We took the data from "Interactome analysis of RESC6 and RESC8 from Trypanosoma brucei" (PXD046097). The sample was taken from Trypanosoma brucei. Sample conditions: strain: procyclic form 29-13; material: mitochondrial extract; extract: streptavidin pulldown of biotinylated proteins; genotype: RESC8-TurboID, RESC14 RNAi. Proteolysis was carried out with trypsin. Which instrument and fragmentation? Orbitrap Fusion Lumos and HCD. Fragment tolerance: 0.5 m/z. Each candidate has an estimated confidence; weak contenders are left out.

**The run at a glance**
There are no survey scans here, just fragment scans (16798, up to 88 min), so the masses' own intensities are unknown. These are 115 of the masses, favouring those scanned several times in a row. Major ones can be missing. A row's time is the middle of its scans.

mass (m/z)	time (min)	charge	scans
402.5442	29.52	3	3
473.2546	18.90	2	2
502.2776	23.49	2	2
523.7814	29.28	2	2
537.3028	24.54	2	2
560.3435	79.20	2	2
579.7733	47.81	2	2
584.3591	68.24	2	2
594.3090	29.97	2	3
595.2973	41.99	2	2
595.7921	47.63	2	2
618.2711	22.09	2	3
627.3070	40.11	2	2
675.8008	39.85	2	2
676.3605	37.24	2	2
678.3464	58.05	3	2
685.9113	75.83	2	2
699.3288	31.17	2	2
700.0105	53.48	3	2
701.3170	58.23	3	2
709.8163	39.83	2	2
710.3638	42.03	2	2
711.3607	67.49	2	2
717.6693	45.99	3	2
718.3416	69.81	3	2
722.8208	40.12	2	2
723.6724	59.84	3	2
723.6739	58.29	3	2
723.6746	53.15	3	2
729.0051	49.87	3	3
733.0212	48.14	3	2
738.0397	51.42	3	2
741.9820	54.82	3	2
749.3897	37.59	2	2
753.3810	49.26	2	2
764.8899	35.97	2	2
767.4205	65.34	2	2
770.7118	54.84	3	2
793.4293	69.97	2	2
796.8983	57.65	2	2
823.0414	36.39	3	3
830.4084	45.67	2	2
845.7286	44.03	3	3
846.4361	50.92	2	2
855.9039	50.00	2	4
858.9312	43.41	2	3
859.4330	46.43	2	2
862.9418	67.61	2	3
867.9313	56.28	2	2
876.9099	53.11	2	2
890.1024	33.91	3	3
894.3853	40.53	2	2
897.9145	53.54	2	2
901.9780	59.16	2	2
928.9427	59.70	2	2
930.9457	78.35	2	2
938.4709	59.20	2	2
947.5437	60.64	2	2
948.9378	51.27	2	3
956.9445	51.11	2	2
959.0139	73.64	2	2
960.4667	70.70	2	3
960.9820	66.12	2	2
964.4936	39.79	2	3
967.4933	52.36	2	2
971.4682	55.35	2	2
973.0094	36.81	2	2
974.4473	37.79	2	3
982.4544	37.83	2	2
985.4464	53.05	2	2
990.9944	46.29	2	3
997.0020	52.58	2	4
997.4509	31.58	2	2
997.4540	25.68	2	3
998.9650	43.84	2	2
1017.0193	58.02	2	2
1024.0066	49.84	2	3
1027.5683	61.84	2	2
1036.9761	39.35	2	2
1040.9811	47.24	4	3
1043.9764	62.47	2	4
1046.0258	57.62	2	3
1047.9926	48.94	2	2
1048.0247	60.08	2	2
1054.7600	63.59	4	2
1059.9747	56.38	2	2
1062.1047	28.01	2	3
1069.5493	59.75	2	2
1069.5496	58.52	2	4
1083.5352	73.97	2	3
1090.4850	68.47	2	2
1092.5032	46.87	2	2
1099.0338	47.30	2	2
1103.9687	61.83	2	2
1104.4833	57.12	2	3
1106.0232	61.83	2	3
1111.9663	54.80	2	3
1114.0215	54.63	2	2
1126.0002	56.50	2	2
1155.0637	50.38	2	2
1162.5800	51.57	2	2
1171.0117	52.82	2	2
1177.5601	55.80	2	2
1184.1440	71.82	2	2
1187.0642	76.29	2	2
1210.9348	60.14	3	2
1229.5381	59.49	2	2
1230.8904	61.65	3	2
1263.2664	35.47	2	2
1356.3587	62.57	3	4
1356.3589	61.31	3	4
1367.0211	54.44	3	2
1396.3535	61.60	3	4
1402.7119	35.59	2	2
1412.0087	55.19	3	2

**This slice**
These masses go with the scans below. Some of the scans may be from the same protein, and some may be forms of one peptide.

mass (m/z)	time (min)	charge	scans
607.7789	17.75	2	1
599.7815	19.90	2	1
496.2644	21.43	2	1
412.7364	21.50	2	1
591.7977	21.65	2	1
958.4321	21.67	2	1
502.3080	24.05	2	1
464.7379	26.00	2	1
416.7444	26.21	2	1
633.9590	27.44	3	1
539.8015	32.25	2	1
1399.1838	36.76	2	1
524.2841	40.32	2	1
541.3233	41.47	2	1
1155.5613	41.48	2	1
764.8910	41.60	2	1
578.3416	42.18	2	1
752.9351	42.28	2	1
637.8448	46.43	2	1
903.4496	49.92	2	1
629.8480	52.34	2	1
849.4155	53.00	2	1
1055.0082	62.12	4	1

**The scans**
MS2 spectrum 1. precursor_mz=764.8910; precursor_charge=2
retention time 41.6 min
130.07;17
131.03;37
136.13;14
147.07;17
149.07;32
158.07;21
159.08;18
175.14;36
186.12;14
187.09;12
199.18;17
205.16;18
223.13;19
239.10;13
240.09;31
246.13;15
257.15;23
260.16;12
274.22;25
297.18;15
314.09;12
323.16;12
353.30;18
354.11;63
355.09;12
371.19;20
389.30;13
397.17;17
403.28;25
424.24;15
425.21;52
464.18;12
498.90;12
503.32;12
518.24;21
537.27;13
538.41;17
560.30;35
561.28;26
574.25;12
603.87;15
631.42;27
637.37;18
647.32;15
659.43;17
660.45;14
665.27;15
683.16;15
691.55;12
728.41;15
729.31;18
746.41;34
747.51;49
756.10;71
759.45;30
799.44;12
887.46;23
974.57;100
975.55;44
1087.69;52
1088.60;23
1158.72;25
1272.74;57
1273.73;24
Interpreted peaks: y8 974.57; parent-18^2 756.10; b3-17 354.11; y11 1272.74; y9 1087.69; b4-17 425.21; y8 13C 975.55; y1 175.14; b2-17 240.09; y6 759.45; y5 631.42; y2 274.22; y3 403.28; y10 1158.72; y11 13C 1273.73; y9 13C 1088.60; y7 887.46; b2 257.15; y4 518.24; b3 371.19; b4-18 424.24; b2-18 239.10; b5-18 537.27; b3-17 13C 355.09
First choice: QQNALSQQLDEVR
Probability: 99%
Close rivals: nothing close
Source protein: Fe2OG dioxygenase domain-containing protein (Tb11.01.2740, Q383I2)

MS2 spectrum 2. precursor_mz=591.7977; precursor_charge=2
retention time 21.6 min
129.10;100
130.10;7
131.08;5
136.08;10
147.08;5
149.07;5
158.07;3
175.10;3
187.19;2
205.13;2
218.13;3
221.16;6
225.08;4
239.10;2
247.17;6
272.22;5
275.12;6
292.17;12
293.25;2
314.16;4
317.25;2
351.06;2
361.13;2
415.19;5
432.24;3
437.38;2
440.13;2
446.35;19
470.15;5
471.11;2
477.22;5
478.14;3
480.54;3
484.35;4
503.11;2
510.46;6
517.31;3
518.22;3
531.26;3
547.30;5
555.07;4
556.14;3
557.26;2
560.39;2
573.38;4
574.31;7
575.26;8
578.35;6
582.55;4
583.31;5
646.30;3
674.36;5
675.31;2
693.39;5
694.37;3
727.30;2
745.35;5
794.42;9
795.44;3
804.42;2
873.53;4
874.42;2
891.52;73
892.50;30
Interpreted peaks: y1-18 129.10; y8 891.52; y8 13C 892.50; y8^2 446.35; b2 292.17; y7 794.42; b2-17 275.12; y5 578.35; y1 147.08; y4 477.22; y6 693.39; y8-18 873.53; y7 13C 795.44; y2 218.13; y6 13C 694.37; y5-18 560.39; y3 317.25
First choice: YKPTDTC(cam)VAK
Probability: 99%
Close rivals: nothing close
Source protein: Uncharacterized protein (Tb06.3A7.1244, Q585A6)

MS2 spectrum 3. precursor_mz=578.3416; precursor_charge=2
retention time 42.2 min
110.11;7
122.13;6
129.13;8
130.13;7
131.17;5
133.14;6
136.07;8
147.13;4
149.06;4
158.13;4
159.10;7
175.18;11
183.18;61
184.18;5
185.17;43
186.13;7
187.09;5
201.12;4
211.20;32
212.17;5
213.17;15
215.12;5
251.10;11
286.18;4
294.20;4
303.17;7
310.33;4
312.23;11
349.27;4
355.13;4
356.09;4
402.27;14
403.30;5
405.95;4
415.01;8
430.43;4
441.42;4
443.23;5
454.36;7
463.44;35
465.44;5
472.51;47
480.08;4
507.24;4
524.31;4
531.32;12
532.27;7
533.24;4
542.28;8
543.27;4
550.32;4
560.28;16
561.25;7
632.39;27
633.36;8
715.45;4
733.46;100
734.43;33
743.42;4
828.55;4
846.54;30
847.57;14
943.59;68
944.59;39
Interpreted peaks: y7 733.46; y9 943.59; y9^2 472.51; a2 185.17; y9 13C 944.59; y9-18^2 463.44; y7 13C 734.43; y8 846.54; y6 632.39; b2 213.17; y4 402.27; y8 13C 847.57; y5 531.32; y1 175.18; y6 13C 633.36; y3 303.17; y4 13C 403.30; y2-17 215.12; y3-17 286.18; y1-17 158.13; b5 524.31; y8-18 828.55; b3 310.33; y7-18 715.45
First choice: IVPLTTEVAGR
Probability: 99%
Close rivals: nothing close
Source protein: Fe2OG dioxygenase domain-containing protein (Tb11.01.2740, Q383I2)

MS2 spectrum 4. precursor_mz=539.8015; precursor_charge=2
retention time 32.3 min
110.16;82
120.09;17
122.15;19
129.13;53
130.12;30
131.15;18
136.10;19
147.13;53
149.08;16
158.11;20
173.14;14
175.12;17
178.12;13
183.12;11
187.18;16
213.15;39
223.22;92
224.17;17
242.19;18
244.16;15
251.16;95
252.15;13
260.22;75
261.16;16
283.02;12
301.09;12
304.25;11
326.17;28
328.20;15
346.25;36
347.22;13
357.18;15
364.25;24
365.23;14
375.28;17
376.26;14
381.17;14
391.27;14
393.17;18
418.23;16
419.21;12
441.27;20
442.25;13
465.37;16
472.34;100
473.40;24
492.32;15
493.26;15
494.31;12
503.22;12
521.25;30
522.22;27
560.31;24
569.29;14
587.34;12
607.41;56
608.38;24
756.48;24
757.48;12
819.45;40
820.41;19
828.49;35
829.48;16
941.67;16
Interpreted peaks: y4 472.34; b2 251.16; a2 223.22; y2 260.22; b5 607.41; y1-18 129.13; y1 147.13; b7 819.45; b3-18 346.25; y7 828.49; b5 13C 608.38; b3 364.25; y4 13C 473.40; b7 13C 820.41; y2-18 242.19; y3 375.28; y8 941.67; y7 13C 829.48; b4 492.32; y5-18 569.29; y5 587.34
First choice: HLLQDPDIK
Probability: 99%
Close rivals: nothing close
Source protein: Fe2OG dioxygenase domain-containing protein (Tb11.01.2740, Q383I2)

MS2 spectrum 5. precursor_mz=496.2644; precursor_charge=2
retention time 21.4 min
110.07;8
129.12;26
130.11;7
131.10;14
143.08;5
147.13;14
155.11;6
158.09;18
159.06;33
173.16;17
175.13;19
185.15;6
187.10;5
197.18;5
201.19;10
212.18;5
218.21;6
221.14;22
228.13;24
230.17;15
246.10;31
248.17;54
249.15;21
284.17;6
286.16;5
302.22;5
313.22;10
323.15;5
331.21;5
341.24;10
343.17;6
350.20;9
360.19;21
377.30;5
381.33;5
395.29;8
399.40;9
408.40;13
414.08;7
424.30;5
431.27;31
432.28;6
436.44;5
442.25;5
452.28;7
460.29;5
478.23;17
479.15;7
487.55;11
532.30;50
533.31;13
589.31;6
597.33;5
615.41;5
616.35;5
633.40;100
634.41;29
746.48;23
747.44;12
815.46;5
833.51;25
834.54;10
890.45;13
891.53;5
Interpreted peaks: y6 633.40; y5 532.30; b2 159.06; b3 246.10; y4 431.27; y6 13C 634.41; y8 833.51; b3-18 228.13; y7 746.48; y3 360.19; y1 175.13; y1-17 158.09; a2 131.10; y9 890.45; y5 13C 533.31; y8-18^2 408.40; y7 13C 747.44; parent-18^2 487.55; y8 13C 834.54; b4-18 341.24; a3 218.21; y3-17 343.17; b5 460.29; a4 331.21; y2-17 286.16; b5-18 442.25; y6-17 616.35; y8-18 815.46; y9 13C 891.53
First choice: TGSLTTAGQR
Probability: 99%
Close rivals: nothing close
Source protein: Adenosine transporter, putative (Tb09.160.5480, Q38EK0)

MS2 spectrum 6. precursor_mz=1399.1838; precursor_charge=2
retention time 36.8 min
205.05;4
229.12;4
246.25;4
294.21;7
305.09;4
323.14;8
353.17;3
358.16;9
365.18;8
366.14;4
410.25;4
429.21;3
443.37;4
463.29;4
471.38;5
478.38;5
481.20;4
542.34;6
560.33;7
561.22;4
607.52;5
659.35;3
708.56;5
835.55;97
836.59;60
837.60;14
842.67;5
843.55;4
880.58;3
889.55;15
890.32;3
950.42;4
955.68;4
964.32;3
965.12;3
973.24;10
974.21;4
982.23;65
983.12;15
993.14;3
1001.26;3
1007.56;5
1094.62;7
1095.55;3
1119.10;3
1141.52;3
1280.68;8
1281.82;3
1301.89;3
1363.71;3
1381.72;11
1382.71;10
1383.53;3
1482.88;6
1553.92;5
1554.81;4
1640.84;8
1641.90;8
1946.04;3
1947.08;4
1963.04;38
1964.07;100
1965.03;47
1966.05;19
Interpreted peaks: none made
First choice: no reliable match

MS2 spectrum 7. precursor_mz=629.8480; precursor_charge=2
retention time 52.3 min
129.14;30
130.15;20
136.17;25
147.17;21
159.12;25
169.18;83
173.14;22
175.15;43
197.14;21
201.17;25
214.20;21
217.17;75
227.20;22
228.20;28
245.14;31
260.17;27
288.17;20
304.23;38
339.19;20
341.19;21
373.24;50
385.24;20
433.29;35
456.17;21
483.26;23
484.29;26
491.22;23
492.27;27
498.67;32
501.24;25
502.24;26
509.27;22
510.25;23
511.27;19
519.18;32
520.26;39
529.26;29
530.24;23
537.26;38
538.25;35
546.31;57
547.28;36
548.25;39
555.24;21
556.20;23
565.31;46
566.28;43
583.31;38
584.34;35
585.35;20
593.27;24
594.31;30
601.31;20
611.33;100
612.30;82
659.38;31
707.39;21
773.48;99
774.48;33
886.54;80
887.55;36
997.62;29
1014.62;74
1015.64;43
Interpreted peaks: y6 773.48; y7 886.54; a2 217.17; y8 1014.62; y4 546.31; b3 373.24; y1 175.15; y8 13C 1015.64; y2 304.23; y7 13C 887.55; y3 433.29; y6 13C 774.48; b2 245.14; y5 659.38; y4-17 529.26; y8-17 997.62; b2-18 227.20
First choice: LMQINIIEER
Probability: 99%
Close rivals: nothing close
Source protein: C2 domain-containing protein (Tb07.28B13.500, Q57WH0)

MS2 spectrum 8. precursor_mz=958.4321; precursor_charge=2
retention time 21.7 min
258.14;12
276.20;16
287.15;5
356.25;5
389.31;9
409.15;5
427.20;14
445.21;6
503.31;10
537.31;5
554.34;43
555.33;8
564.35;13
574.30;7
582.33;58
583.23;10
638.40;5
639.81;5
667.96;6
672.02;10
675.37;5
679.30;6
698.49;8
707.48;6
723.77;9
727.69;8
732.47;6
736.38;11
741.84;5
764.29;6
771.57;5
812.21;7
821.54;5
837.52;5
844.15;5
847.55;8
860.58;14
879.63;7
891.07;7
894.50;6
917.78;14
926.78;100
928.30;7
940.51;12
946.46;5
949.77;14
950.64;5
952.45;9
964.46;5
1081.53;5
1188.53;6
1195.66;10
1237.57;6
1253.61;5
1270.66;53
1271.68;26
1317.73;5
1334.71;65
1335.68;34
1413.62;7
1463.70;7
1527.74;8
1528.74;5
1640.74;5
Interpreted peaks: y12 1334.71; b7 582.33; a7 554.34; y12 13C 1335.68; y2 276.20; parent-18^2 949.77; b6-18 427.20; b7-18 564.35; y2-18 258.14; b9 736.38; b7 13C 583.23; b14^2 672.02; y4 503.31; b13 1195.66; y3 389.31; b11 952.45; b16 1527.74; y5 574.30; b15 1413.62; y17^2 879.63; y12^2 667.96; y11 1237.57; b8 679.30; b6 445.21; y8-18 946.46; b17 1640.74; b4 287.15; b16 13C 1528.74; b10 837.52; b5-18 356.25; b12 1081.53; y16^2 844.15; y8 964.46
First choice: SAAGSAHPGTDENM(ox)ANIEK
Probability: 99%
Close rivals: nothing close
Source protein: Fe2OG dioxygenase domain-containing protein (Tb11.01.2740, Q383I2)

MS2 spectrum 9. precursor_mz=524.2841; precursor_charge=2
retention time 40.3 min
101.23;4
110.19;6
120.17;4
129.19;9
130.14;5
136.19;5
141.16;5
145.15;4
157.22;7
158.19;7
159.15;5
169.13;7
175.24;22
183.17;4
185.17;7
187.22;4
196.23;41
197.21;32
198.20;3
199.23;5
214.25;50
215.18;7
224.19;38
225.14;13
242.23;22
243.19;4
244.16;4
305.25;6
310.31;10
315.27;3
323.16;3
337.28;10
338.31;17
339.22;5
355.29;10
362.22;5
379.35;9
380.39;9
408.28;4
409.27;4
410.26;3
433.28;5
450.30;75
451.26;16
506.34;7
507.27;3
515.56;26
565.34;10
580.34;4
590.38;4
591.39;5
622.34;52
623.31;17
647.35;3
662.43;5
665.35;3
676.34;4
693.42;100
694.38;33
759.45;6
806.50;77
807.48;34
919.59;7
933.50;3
Interpreted peaks: y7 693.42; y8 806.50; y4 450.30; y6 622.34; a2 214.25; b2-18 224.19; y8 13C 807.48; y7 13C 694.38; parent-18^2 515.56; b2 242.23; y1 175.24; y6 13C 623.31; b3-17 338.31; y4 13C 451.26; b3 355.29; b3-18 337.28; y5 565.34; y3 379.35; y1-18 157.22; y9 919.59; y2-17 305.25; y4-17 433.28; y3-17 362.22; b4-17 409.27; b4-18 408.28; a1 101.23; imm F 120.17; b6-18 580.34; y7-17 676.34
First choice: QLIAGDAGFR
Probability: 99%
Close rivals: nothing close
Source protein: Fe2OG dioxygenase domain-containing protein (Tb11.01.2740, Q383I2)

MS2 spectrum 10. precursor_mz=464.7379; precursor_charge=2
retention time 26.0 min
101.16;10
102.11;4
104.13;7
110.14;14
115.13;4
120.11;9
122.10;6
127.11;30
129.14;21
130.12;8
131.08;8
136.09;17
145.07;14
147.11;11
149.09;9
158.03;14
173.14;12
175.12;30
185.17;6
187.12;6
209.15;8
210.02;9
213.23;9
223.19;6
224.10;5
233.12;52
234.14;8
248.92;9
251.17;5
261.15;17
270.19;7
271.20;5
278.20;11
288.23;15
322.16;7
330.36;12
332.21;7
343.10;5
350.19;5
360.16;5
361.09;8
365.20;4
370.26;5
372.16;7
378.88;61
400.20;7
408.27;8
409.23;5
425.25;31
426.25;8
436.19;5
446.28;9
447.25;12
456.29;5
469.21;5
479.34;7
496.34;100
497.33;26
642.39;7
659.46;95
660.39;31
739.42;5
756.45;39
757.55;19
Interpreted peaks: y4 496.34; y5 659.46; y6^2 378.88; y6 756.45; y5 13C 660.39; y3 425.25; y1 175.12; y4 13C 497.33; y6 13C 757.55; imm Y 136.09; y2 288.23; y1-17 158.03; imm H 110.14; a2 145.07; y5^2 330.36; b2 173.14; y4^2 248.92; y3-17 408.27; y3 13C 426.25; y4-17 479.34; y5-17 642.39; y6-17 739.42
First choice: GDPYAHLR
Probability: 99%
Close rivals: nothing close
Source protein: Uncharacterized protein (Tb06.3A7.1244, Q585A6)

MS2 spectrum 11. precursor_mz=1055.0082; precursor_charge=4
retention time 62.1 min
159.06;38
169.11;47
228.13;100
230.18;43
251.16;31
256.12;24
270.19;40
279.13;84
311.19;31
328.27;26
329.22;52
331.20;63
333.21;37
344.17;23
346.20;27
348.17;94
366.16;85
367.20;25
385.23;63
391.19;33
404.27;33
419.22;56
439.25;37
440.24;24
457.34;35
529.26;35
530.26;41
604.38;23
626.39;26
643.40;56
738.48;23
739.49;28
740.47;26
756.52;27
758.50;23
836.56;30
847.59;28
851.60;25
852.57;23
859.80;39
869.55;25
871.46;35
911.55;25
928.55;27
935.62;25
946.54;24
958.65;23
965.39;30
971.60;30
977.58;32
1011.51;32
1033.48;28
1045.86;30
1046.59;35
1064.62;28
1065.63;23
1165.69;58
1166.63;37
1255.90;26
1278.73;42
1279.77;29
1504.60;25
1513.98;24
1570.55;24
Interpreted peaks: none made
First choice: unassigned

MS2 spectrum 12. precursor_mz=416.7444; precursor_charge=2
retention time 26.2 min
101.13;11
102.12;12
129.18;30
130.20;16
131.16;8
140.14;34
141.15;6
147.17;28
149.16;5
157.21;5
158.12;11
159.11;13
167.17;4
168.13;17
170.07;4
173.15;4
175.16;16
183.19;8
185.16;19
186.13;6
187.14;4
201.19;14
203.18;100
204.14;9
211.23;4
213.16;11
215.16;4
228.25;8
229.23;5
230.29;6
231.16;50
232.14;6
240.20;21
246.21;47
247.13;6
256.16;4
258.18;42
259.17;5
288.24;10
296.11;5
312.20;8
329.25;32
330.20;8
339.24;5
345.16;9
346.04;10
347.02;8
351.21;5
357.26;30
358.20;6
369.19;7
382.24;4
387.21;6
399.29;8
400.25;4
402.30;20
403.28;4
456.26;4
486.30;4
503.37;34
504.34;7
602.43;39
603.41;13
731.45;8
Interpreted peaks: a2 203.18; b2 231.16; y2 246.21; y6 602.43; y5 503.37; y1-18 129.18; y1 147.17; y4 402.30; y6 13C 603.41; b2-18 213.16; y3 345.16; b3-18 312.20; b3 330.20; y7 731.45; y2-18 228.25; y5 13C 504.34; y5-17 486.30
First choice: TEVTGVVK
Probability: 99%
Close rivals: nothing close
Source protein: Fe2OG dioxygenase domain-containing protein (Tb11.01.2740, Q383I2)

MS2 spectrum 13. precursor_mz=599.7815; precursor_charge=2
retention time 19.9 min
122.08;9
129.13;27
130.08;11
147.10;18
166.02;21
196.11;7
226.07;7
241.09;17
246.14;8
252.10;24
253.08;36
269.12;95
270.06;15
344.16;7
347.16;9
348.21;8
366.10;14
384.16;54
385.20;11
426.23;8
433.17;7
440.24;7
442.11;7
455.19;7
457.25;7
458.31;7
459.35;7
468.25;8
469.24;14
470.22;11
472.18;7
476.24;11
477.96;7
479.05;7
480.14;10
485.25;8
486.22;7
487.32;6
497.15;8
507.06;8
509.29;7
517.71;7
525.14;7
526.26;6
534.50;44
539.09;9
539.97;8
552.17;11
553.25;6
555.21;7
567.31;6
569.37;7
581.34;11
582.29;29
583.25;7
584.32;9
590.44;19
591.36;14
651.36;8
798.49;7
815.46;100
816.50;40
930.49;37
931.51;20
Interpreted peaks: y7 815.46; b2 269.12; b3 384.16; y9^2 534.50; y7 13C 816.50; y8 930.49; y1-18 129.13; b2-17 252.10; y8 13C 931.51; y5 590.44; y1 147.10; a2 241.09; b3-18 366.10; y4 476.24; b3 13C 385.20; y3 347.16; y2 246.14; y4-18 458.31; y7-17 798.49
First choice: MHDPQNETVK
Probability: 99%
Close rivals: nothing close
Source protein: C2 domain-containing protein (Tb07.28B13.500, Q57WH0)

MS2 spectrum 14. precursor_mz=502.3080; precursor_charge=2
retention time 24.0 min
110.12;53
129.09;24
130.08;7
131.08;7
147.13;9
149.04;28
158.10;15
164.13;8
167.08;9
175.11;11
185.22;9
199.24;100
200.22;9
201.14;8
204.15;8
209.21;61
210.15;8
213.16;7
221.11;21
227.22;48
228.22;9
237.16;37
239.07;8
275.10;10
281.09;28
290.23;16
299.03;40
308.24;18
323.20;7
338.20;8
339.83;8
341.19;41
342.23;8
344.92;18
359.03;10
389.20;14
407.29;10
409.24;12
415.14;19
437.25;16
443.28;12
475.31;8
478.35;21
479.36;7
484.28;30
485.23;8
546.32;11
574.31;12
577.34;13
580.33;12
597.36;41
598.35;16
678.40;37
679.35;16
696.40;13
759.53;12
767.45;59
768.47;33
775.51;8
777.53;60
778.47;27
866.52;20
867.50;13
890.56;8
Interpreted peaks: a2 199.24; b2-18 209.21; y7 777.53; imm H 110.12; b2 227.22; y3 341.19; y6 678.40; y7 13C 778.47; y1-18 129.09; y4 478.35; b3-18 308.24; y6 13C 679.35; y5 577.34; b4-18 409.24; y1 147.13; y8 890.56; y6^2 339.83; y2 204.15; y4 13C 479.36; y3-18 323.20
First choice: LIVTVHHGK
Probability: 99%
Close rivals: nothing close
Source protein: C2 domain-containing protein (Tb07.28B13.500, Q57WH0)

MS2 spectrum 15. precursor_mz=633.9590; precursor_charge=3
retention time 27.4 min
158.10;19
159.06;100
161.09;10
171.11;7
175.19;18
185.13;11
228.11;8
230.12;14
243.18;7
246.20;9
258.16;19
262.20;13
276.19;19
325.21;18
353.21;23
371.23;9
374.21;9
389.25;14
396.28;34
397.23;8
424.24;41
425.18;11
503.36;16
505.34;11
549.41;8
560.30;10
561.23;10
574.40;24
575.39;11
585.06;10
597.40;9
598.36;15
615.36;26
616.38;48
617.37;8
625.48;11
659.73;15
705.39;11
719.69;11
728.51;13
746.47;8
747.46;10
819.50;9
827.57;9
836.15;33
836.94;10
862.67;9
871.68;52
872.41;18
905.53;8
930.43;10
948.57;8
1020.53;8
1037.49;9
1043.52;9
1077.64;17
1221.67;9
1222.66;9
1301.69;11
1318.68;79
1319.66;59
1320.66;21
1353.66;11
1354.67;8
Compared with scan 8, the neutral mass is about 15.99 Da lighter. Shared peaks include scan 8's y2, y3, y4 and y5. Shifted by that mass, divided by the ion's charge: scan 8's y8 to 948.57, y11 to 1221.67, y12 to 1318.68, y12^2 to 659.73, y16^2 to 836.15.
Interpreted peaks: b2 159.06; y12 1318.68; y12 13C 1319.66; y17^2 871.68; y16^2 836.15; y5 574.40; y6^2 353.21; y2 276.19; y2-18 258.16; y4 503.36; b13^2 598.36; y12^2 659.73; b3 230.12; y3 389.25; y13^2 728.51; y5 13C 575.39; y6 705.39; b16-18^2 747.46; y8-18 930.43; y7 819.50; y11 1221.67; y3-18 371.23; b5 374.21; y8 948.57; y4-18^2 243.18
First choice: SAAGSAHPGTDENMANIEK
Probability: 99%
Close rivals: nothing close
Source protein: Fe2OG dioxygenase domain-containing protein (Tb11.01.2740, Q383I2)

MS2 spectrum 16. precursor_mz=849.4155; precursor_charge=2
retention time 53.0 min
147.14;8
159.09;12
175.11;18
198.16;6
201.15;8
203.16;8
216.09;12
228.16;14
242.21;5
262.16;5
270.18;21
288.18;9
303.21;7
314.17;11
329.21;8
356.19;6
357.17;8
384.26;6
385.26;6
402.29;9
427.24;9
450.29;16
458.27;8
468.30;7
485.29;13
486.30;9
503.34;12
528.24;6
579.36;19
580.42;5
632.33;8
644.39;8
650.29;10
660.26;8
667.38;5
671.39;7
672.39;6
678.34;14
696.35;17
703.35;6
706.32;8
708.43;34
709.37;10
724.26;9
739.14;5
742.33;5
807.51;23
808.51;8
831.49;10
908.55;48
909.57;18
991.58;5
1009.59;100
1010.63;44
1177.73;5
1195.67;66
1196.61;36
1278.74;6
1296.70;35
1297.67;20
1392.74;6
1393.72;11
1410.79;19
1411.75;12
Interpreted peaks: y8 1009.59; y9 1195.67; y7 908.55; y8 13C 1010.63; y9 13C 1196.61; y10 1296.70; y5 708.43; y6 807.51; b3-18 270.18; y10 13C 1297.67; y4 579.36; y11 1410.79; b2 or y1 175.11; y7 13C 909.57; y3 450.29; b5-18 485.29; y11 13C 1411.75; b5 503.34; imm W 159.09; y11-17 1393.72; y5 13C 709.37; b4 402.29; b3 288.18; a2 147.14; y6 13C 808.51; y2 303.21; b6-18 671.39; y11-18 1392.74; y10-18 1278.74; b4-18 384.26; y9-18 1177.73; y4 13C 580.42; y8-18 991.58
First choice: SSLNTWTTVEEFQR
Probability: 99%
Close rivals: nothing close
Source protein: Uncharacterized protein (Tb06.3A7.1244, Q585A6)

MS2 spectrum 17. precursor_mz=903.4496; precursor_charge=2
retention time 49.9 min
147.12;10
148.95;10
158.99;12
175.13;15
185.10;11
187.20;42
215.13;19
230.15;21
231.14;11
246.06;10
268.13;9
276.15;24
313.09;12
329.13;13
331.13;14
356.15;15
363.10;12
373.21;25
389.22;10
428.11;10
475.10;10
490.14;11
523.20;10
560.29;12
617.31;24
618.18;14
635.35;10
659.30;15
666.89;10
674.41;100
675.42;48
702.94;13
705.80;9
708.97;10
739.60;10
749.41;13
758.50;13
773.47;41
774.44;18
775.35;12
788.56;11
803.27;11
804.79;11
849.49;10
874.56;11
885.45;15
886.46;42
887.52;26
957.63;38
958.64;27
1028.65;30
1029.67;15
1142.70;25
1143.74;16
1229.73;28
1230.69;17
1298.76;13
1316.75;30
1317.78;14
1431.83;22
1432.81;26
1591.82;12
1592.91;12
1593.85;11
Interpreted peaks: y6 674.41; y6 13C 675.42; a2 187.20; y8 886.46; y7 773.47; y9 957.63; y10 1028.65; y13 1316.75; y12 1229.73; y9 13C 958.64; y8 13C 887.52; y11 1142.70; y3 373.21; y2 276.15; y5 617.31; y14 1431.83; b2 215.13; y7 13C 774.44; y12 13C 1230.69; y11 13C 1143.74; y3-17 356.15; y10 13C 1029.67; y1 175.13; y13 13C 1317.78; y13-18 1298.76; y15 1591.82; y15 13C 1592.91; b5-17 560.29; b4 490.14; b8 849.49
First choice: TLC(cam)DSSNAALVGPFPTR
Probability: 99%
Close rivals: nothing close
Source protein: Adenosine transporter, putative (Tb09.160.5480, Q38EK0)

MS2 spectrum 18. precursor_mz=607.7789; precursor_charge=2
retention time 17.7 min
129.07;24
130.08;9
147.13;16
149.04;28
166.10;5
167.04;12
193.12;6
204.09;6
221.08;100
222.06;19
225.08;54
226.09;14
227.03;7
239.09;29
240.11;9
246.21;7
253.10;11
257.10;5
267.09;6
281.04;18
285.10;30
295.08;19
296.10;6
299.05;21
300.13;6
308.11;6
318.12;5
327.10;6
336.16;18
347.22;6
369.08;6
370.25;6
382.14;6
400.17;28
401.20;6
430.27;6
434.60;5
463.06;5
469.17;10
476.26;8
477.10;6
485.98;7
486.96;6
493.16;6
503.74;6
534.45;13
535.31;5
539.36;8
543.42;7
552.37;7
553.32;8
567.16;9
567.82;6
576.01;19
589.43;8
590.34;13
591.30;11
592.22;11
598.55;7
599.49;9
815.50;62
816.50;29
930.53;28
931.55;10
Against scan 13, the neutral mass is about 15.99 Da heavier. Shared peaks include that scan's y1, y2, y3, y4, y5, y7, y8 and y9^2. Moved by the same mass: scan 13's b2 to 285.10, b3 to 400.17.
Interpreted peaks: y7 815.50; b2 285.10; y7 13C 816.50; b3 400.17; y8 930.53; y1-18 129.07; y1 147.13; y5 590.34; y9^2 534.45; y8 13C 931.55; a4 469.17; y4 476.26; y2 246.21; y3 347.22; b3 13C 401.20; b2-18 267.09; b3-18 382.14; a2 257.10
First choice: M(ox)HDPQNETVK
Probability: 99%
Close rivals: nothing close
Source protein: C2 domain-containing protein (Tb07.28B13.500, Q57WH0)

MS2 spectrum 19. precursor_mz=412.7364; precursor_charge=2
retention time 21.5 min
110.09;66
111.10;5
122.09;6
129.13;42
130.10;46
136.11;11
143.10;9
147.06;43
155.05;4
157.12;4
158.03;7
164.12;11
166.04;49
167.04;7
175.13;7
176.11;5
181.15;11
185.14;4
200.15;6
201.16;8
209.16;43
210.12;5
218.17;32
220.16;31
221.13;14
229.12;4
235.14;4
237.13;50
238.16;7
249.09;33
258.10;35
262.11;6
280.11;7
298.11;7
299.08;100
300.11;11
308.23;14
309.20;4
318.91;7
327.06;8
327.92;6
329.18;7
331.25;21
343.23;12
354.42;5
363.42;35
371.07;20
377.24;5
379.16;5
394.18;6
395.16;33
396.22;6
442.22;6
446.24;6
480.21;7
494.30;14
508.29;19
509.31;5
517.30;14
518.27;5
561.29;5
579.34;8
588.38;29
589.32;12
Interpreted peaks: imm H 110.09; b2 237.13; y1 147.06; a2 209.16; y1-18 129.13; y7^2 363.42; y2 218.17; y6 588.38; y3 331.25; b3 308.23; b5 494.30; y5 517.30; a6 579.34; y2-17 201.16; a3 280.11; y2-18 200.15; y4 446.24; y5 13C 518.27; b4 379.16
First choice: VHAADLAK
Probability: 99%
Close rivals: nothing close
Source protein: Kinetoplast polyadenylation/uridylation factor 1 (10C8.390, Q587F7)

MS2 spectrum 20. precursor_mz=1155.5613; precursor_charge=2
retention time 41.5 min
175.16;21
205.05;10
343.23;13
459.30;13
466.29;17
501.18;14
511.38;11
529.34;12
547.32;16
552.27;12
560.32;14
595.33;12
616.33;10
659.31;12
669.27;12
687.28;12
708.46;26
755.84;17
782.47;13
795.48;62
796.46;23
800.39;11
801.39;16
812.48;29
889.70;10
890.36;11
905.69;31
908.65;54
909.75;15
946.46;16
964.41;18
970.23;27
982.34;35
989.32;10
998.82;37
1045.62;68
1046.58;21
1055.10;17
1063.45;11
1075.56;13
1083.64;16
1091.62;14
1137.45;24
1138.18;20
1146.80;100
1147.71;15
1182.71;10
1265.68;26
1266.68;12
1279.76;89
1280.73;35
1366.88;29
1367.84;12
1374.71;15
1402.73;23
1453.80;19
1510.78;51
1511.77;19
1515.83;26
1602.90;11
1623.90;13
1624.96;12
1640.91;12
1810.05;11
Interpreted peaks: parent-18^2 1146.80; y10 1279.76; y8 1045.62; y6 795.48; y7 908.65; y13 1510.78; y18^2 998.82; y10 13C 1280.73; y16^2 905.69; y11 1366.88; y14^2 812.48; y17^2 970.23; y5 708.46; b14 1265.68; b16 1515.83; y6 13C 796.46; b15 1402.73; y1 175.16; y8 13C 1046.58; y13 13C 1511.77; y12 1453.80; y3 466.29; y19^2 1055.10; y20^2 1083.64; y7 13C 909.75; a15 1374.71; b6 501.18; y14 1623.90; b9-18 782.47; b14 13C 1266.68; y11 13C 1367.84; a8 659.31; y14 13C 1624.96; y4 595.33; b8 687.28; b9 800.39; b17 1602.90; y16 1810.05; y9 1182.71
First choice: SGGLGEGELGSSPHHLSLEQYR
Probability: 99%
Close rivals: nothing close
Source protein: Fe2OG dioxygenase domain-containing protein (Tb11.01.2740, Q383I2)

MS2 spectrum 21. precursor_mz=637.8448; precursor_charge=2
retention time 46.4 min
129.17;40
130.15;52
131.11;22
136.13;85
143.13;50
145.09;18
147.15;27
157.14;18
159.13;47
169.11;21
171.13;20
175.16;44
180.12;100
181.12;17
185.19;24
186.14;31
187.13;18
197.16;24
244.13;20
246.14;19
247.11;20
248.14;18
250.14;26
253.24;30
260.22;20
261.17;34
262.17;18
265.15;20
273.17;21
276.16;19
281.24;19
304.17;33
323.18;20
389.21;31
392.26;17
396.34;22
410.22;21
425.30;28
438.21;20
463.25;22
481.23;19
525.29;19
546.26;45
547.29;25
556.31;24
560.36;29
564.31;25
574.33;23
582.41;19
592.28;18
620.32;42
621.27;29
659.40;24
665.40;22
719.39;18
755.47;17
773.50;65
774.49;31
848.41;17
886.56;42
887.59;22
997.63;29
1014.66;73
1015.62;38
Against scan 7, this peptide measures about 15.99 Da heavier. Recurring here: scan 7's y1, y2, y4, y5, y6, y7 and y8. Shifted by that mass: scan 7's b2 to 261.17, b3 to 389.21.
Interpreted peaks: y8 1014.66; y6 773.50; y4 546.26; y1 175.16; y7 886.56; y8 13C 1015.62; b2 261.17; y2 304.17; b3 389.21; y6 13C 774.49; y5 659.40; y7 13C 887.59; y1-18 157.14; y6-18 755.47
First choice: LM(ox)QINIIEER
Probability: 99%
Close rivals: nothing close
Source protein: C2 domain-containing protein (Tb07.28B13.500, Q57WH0)

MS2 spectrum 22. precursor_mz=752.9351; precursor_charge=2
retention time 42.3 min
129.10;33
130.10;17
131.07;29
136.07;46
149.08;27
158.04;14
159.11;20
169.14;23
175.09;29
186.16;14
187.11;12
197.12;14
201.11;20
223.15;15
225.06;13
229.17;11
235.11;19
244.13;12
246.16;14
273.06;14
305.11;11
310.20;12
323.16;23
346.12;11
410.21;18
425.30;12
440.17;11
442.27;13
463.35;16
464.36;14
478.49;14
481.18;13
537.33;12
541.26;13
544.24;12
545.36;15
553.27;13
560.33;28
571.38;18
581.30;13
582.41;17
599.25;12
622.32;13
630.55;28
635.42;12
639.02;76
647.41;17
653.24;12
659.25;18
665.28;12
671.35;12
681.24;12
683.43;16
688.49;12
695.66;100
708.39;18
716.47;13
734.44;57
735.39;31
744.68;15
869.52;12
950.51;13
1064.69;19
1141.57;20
Interpreted peaks: y13^2 or y6 695.66; y12^2 639.02; y1 175.09; a2 201.11; y2 246.16; y1-17 158.04; y4 442.27; y9-17 950.51; b4 425.30; b2 229.17
First choice: DIPVLTGNPRPVAR
Probability: 99%
Close rivals: nothing close
Source protein: Uncharacterized protein (Tb06.3A7.1244, Q585A6)

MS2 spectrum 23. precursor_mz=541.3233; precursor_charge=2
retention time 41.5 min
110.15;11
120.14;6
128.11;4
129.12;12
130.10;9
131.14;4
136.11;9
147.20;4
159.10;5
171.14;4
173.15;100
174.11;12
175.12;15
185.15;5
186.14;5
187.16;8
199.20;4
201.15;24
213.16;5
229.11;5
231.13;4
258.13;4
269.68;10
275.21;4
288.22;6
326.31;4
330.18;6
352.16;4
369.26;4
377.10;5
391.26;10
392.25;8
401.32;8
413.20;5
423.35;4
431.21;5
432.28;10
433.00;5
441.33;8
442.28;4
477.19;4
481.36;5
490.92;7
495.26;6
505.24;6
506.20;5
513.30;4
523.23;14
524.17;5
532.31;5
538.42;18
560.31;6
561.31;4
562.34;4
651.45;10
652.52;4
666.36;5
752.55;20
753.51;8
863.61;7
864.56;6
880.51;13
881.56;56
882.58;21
Interpreted peaks: a2 173.15; y7 881.56; b2 201.15; y7 13C 882.58; y6 752.55; y4 538.42; y1 175.12; imm H 110.15; y4^2 269.68; y7-18^2 432.28; y5 651.45; y3 401.32; y7^2 441.33; y6 13C 753.51; y7-18 863.61; y2 288.22; b3 330.18; b4-18 413.20; b4 431.21; y5 13C 652.52
First choice: TVETLHLLR
Probability: 99%
Close rivals: nothing close
Source protein: Kinetoplast polyadenylation/uridylation factor 1 (10C8.390, Q587F7)

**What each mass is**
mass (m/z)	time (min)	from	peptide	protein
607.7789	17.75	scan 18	M(ox)HDPQNETVK	Tb07.28B13.500
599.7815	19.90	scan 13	MHDPQNETVK	Tb07.28B13.500
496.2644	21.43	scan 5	TGSLTTAGQR	Adenosine transporter, putative (Q38EK0)
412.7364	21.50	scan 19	VHAADLAK	10C8.390
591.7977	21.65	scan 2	YKPTDTC(cam)VAK	Uncharacterized protein (Q585A6)
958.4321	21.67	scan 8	SAAGSAHPGTDENM(ox)ANIEK	Fe2OG dioxygenase domain-containing protein (Q383I2)
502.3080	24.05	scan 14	LIVTVHHGK	Tb07.28B13.500
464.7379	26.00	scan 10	GDPYAHLR	Uncharacterized protein (Q585A6)
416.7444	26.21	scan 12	TEVTGVVK	Fe2OG dioxygenase domain-containing protein (Q383I2)
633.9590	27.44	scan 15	SAAGSAHPGTDENMANIEK	Fe2OG dioxygenase domain-containing protein (Q383I2)
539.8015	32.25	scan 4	HLLQDPDIK	Fe2OG dioxygenase domain-containing protein (Q383I2)
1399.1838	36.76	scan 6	unlabelled	-
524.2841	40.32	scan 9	QLIAGDAGFR	Fe2OG dioxygenase domain-containing protein (Q383I2)
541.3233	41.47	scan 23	TVETLHLLR	10C8.390
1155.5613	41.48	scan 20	SGGLGEGELGSSPHHLSLEQYR	Fe2OG dioxygenase domain-containing protein (Q383I2)
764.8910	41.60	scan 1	QQNALSQQLDEVR	Fe2OG dioxygenase domain-containing protein (Q383I2)
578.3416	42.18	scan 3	IVPLTTEVAGR	Fe2OG dioxygenase domain-containing protein (Q383I2)
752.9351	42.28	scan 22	DIPVLTGNPRPVAR	Uncharacterized protein (Q585A6)
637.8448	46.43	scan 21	LM(ox)QINIIEER	Tb07.28B13.500
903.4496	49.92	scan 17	TLC(cam)DSSNAALVGPFPTR	Adenosine transporter, putative (Q38EK0)
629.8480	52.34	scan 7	LMQINIIEER	Tb07.28B13.500
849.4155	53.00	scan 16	SSLNTWTTVEEFQR	Uncharacterized protein (Q585A6)
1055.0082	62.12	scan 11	unlabelled	-

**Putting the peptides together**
- Scans 1, 3, 4, 8, 9, 12, 15 and 20: 7 peptides of Fe2OG dioxygenase domain-containing protein (Tb11.01.2740, Q383I2). These scans cover residues 165-172, 254-275, 461-471, 476-484, 561-579 and 587-609 of its 650 residues.
- Scans 2, 10, 16 and 22: 4 peptides of Uncharacterized protein (Tb06.3A7.1244, Q585A6). These scans cover residues 35-48, 97-110, 117-126 and 147-154 of its 229 residues.
- Scans 5 and 17: 2 peptides of Adenosine transporter, putative (Tb09.160.5480, Q38EK0). These scans cover residues 137-153 and 421-430 of its 462 residues.
- Scans 7, 13, 14, 18 and 21: 3 peptides of C2 domain-containing protein (Tb07.28B13.500, Q57WH0). These scans cover residues 69-78, 130-138 and 552-561 of its 1241 residues.
- Scans 19 and 23: 2 peptides of Kinetoplast polyadenylation/uridylation factor 1 (10C8.390, Q587F7). These scans cover residues 515-522 and 944-952 of its 1003 residues.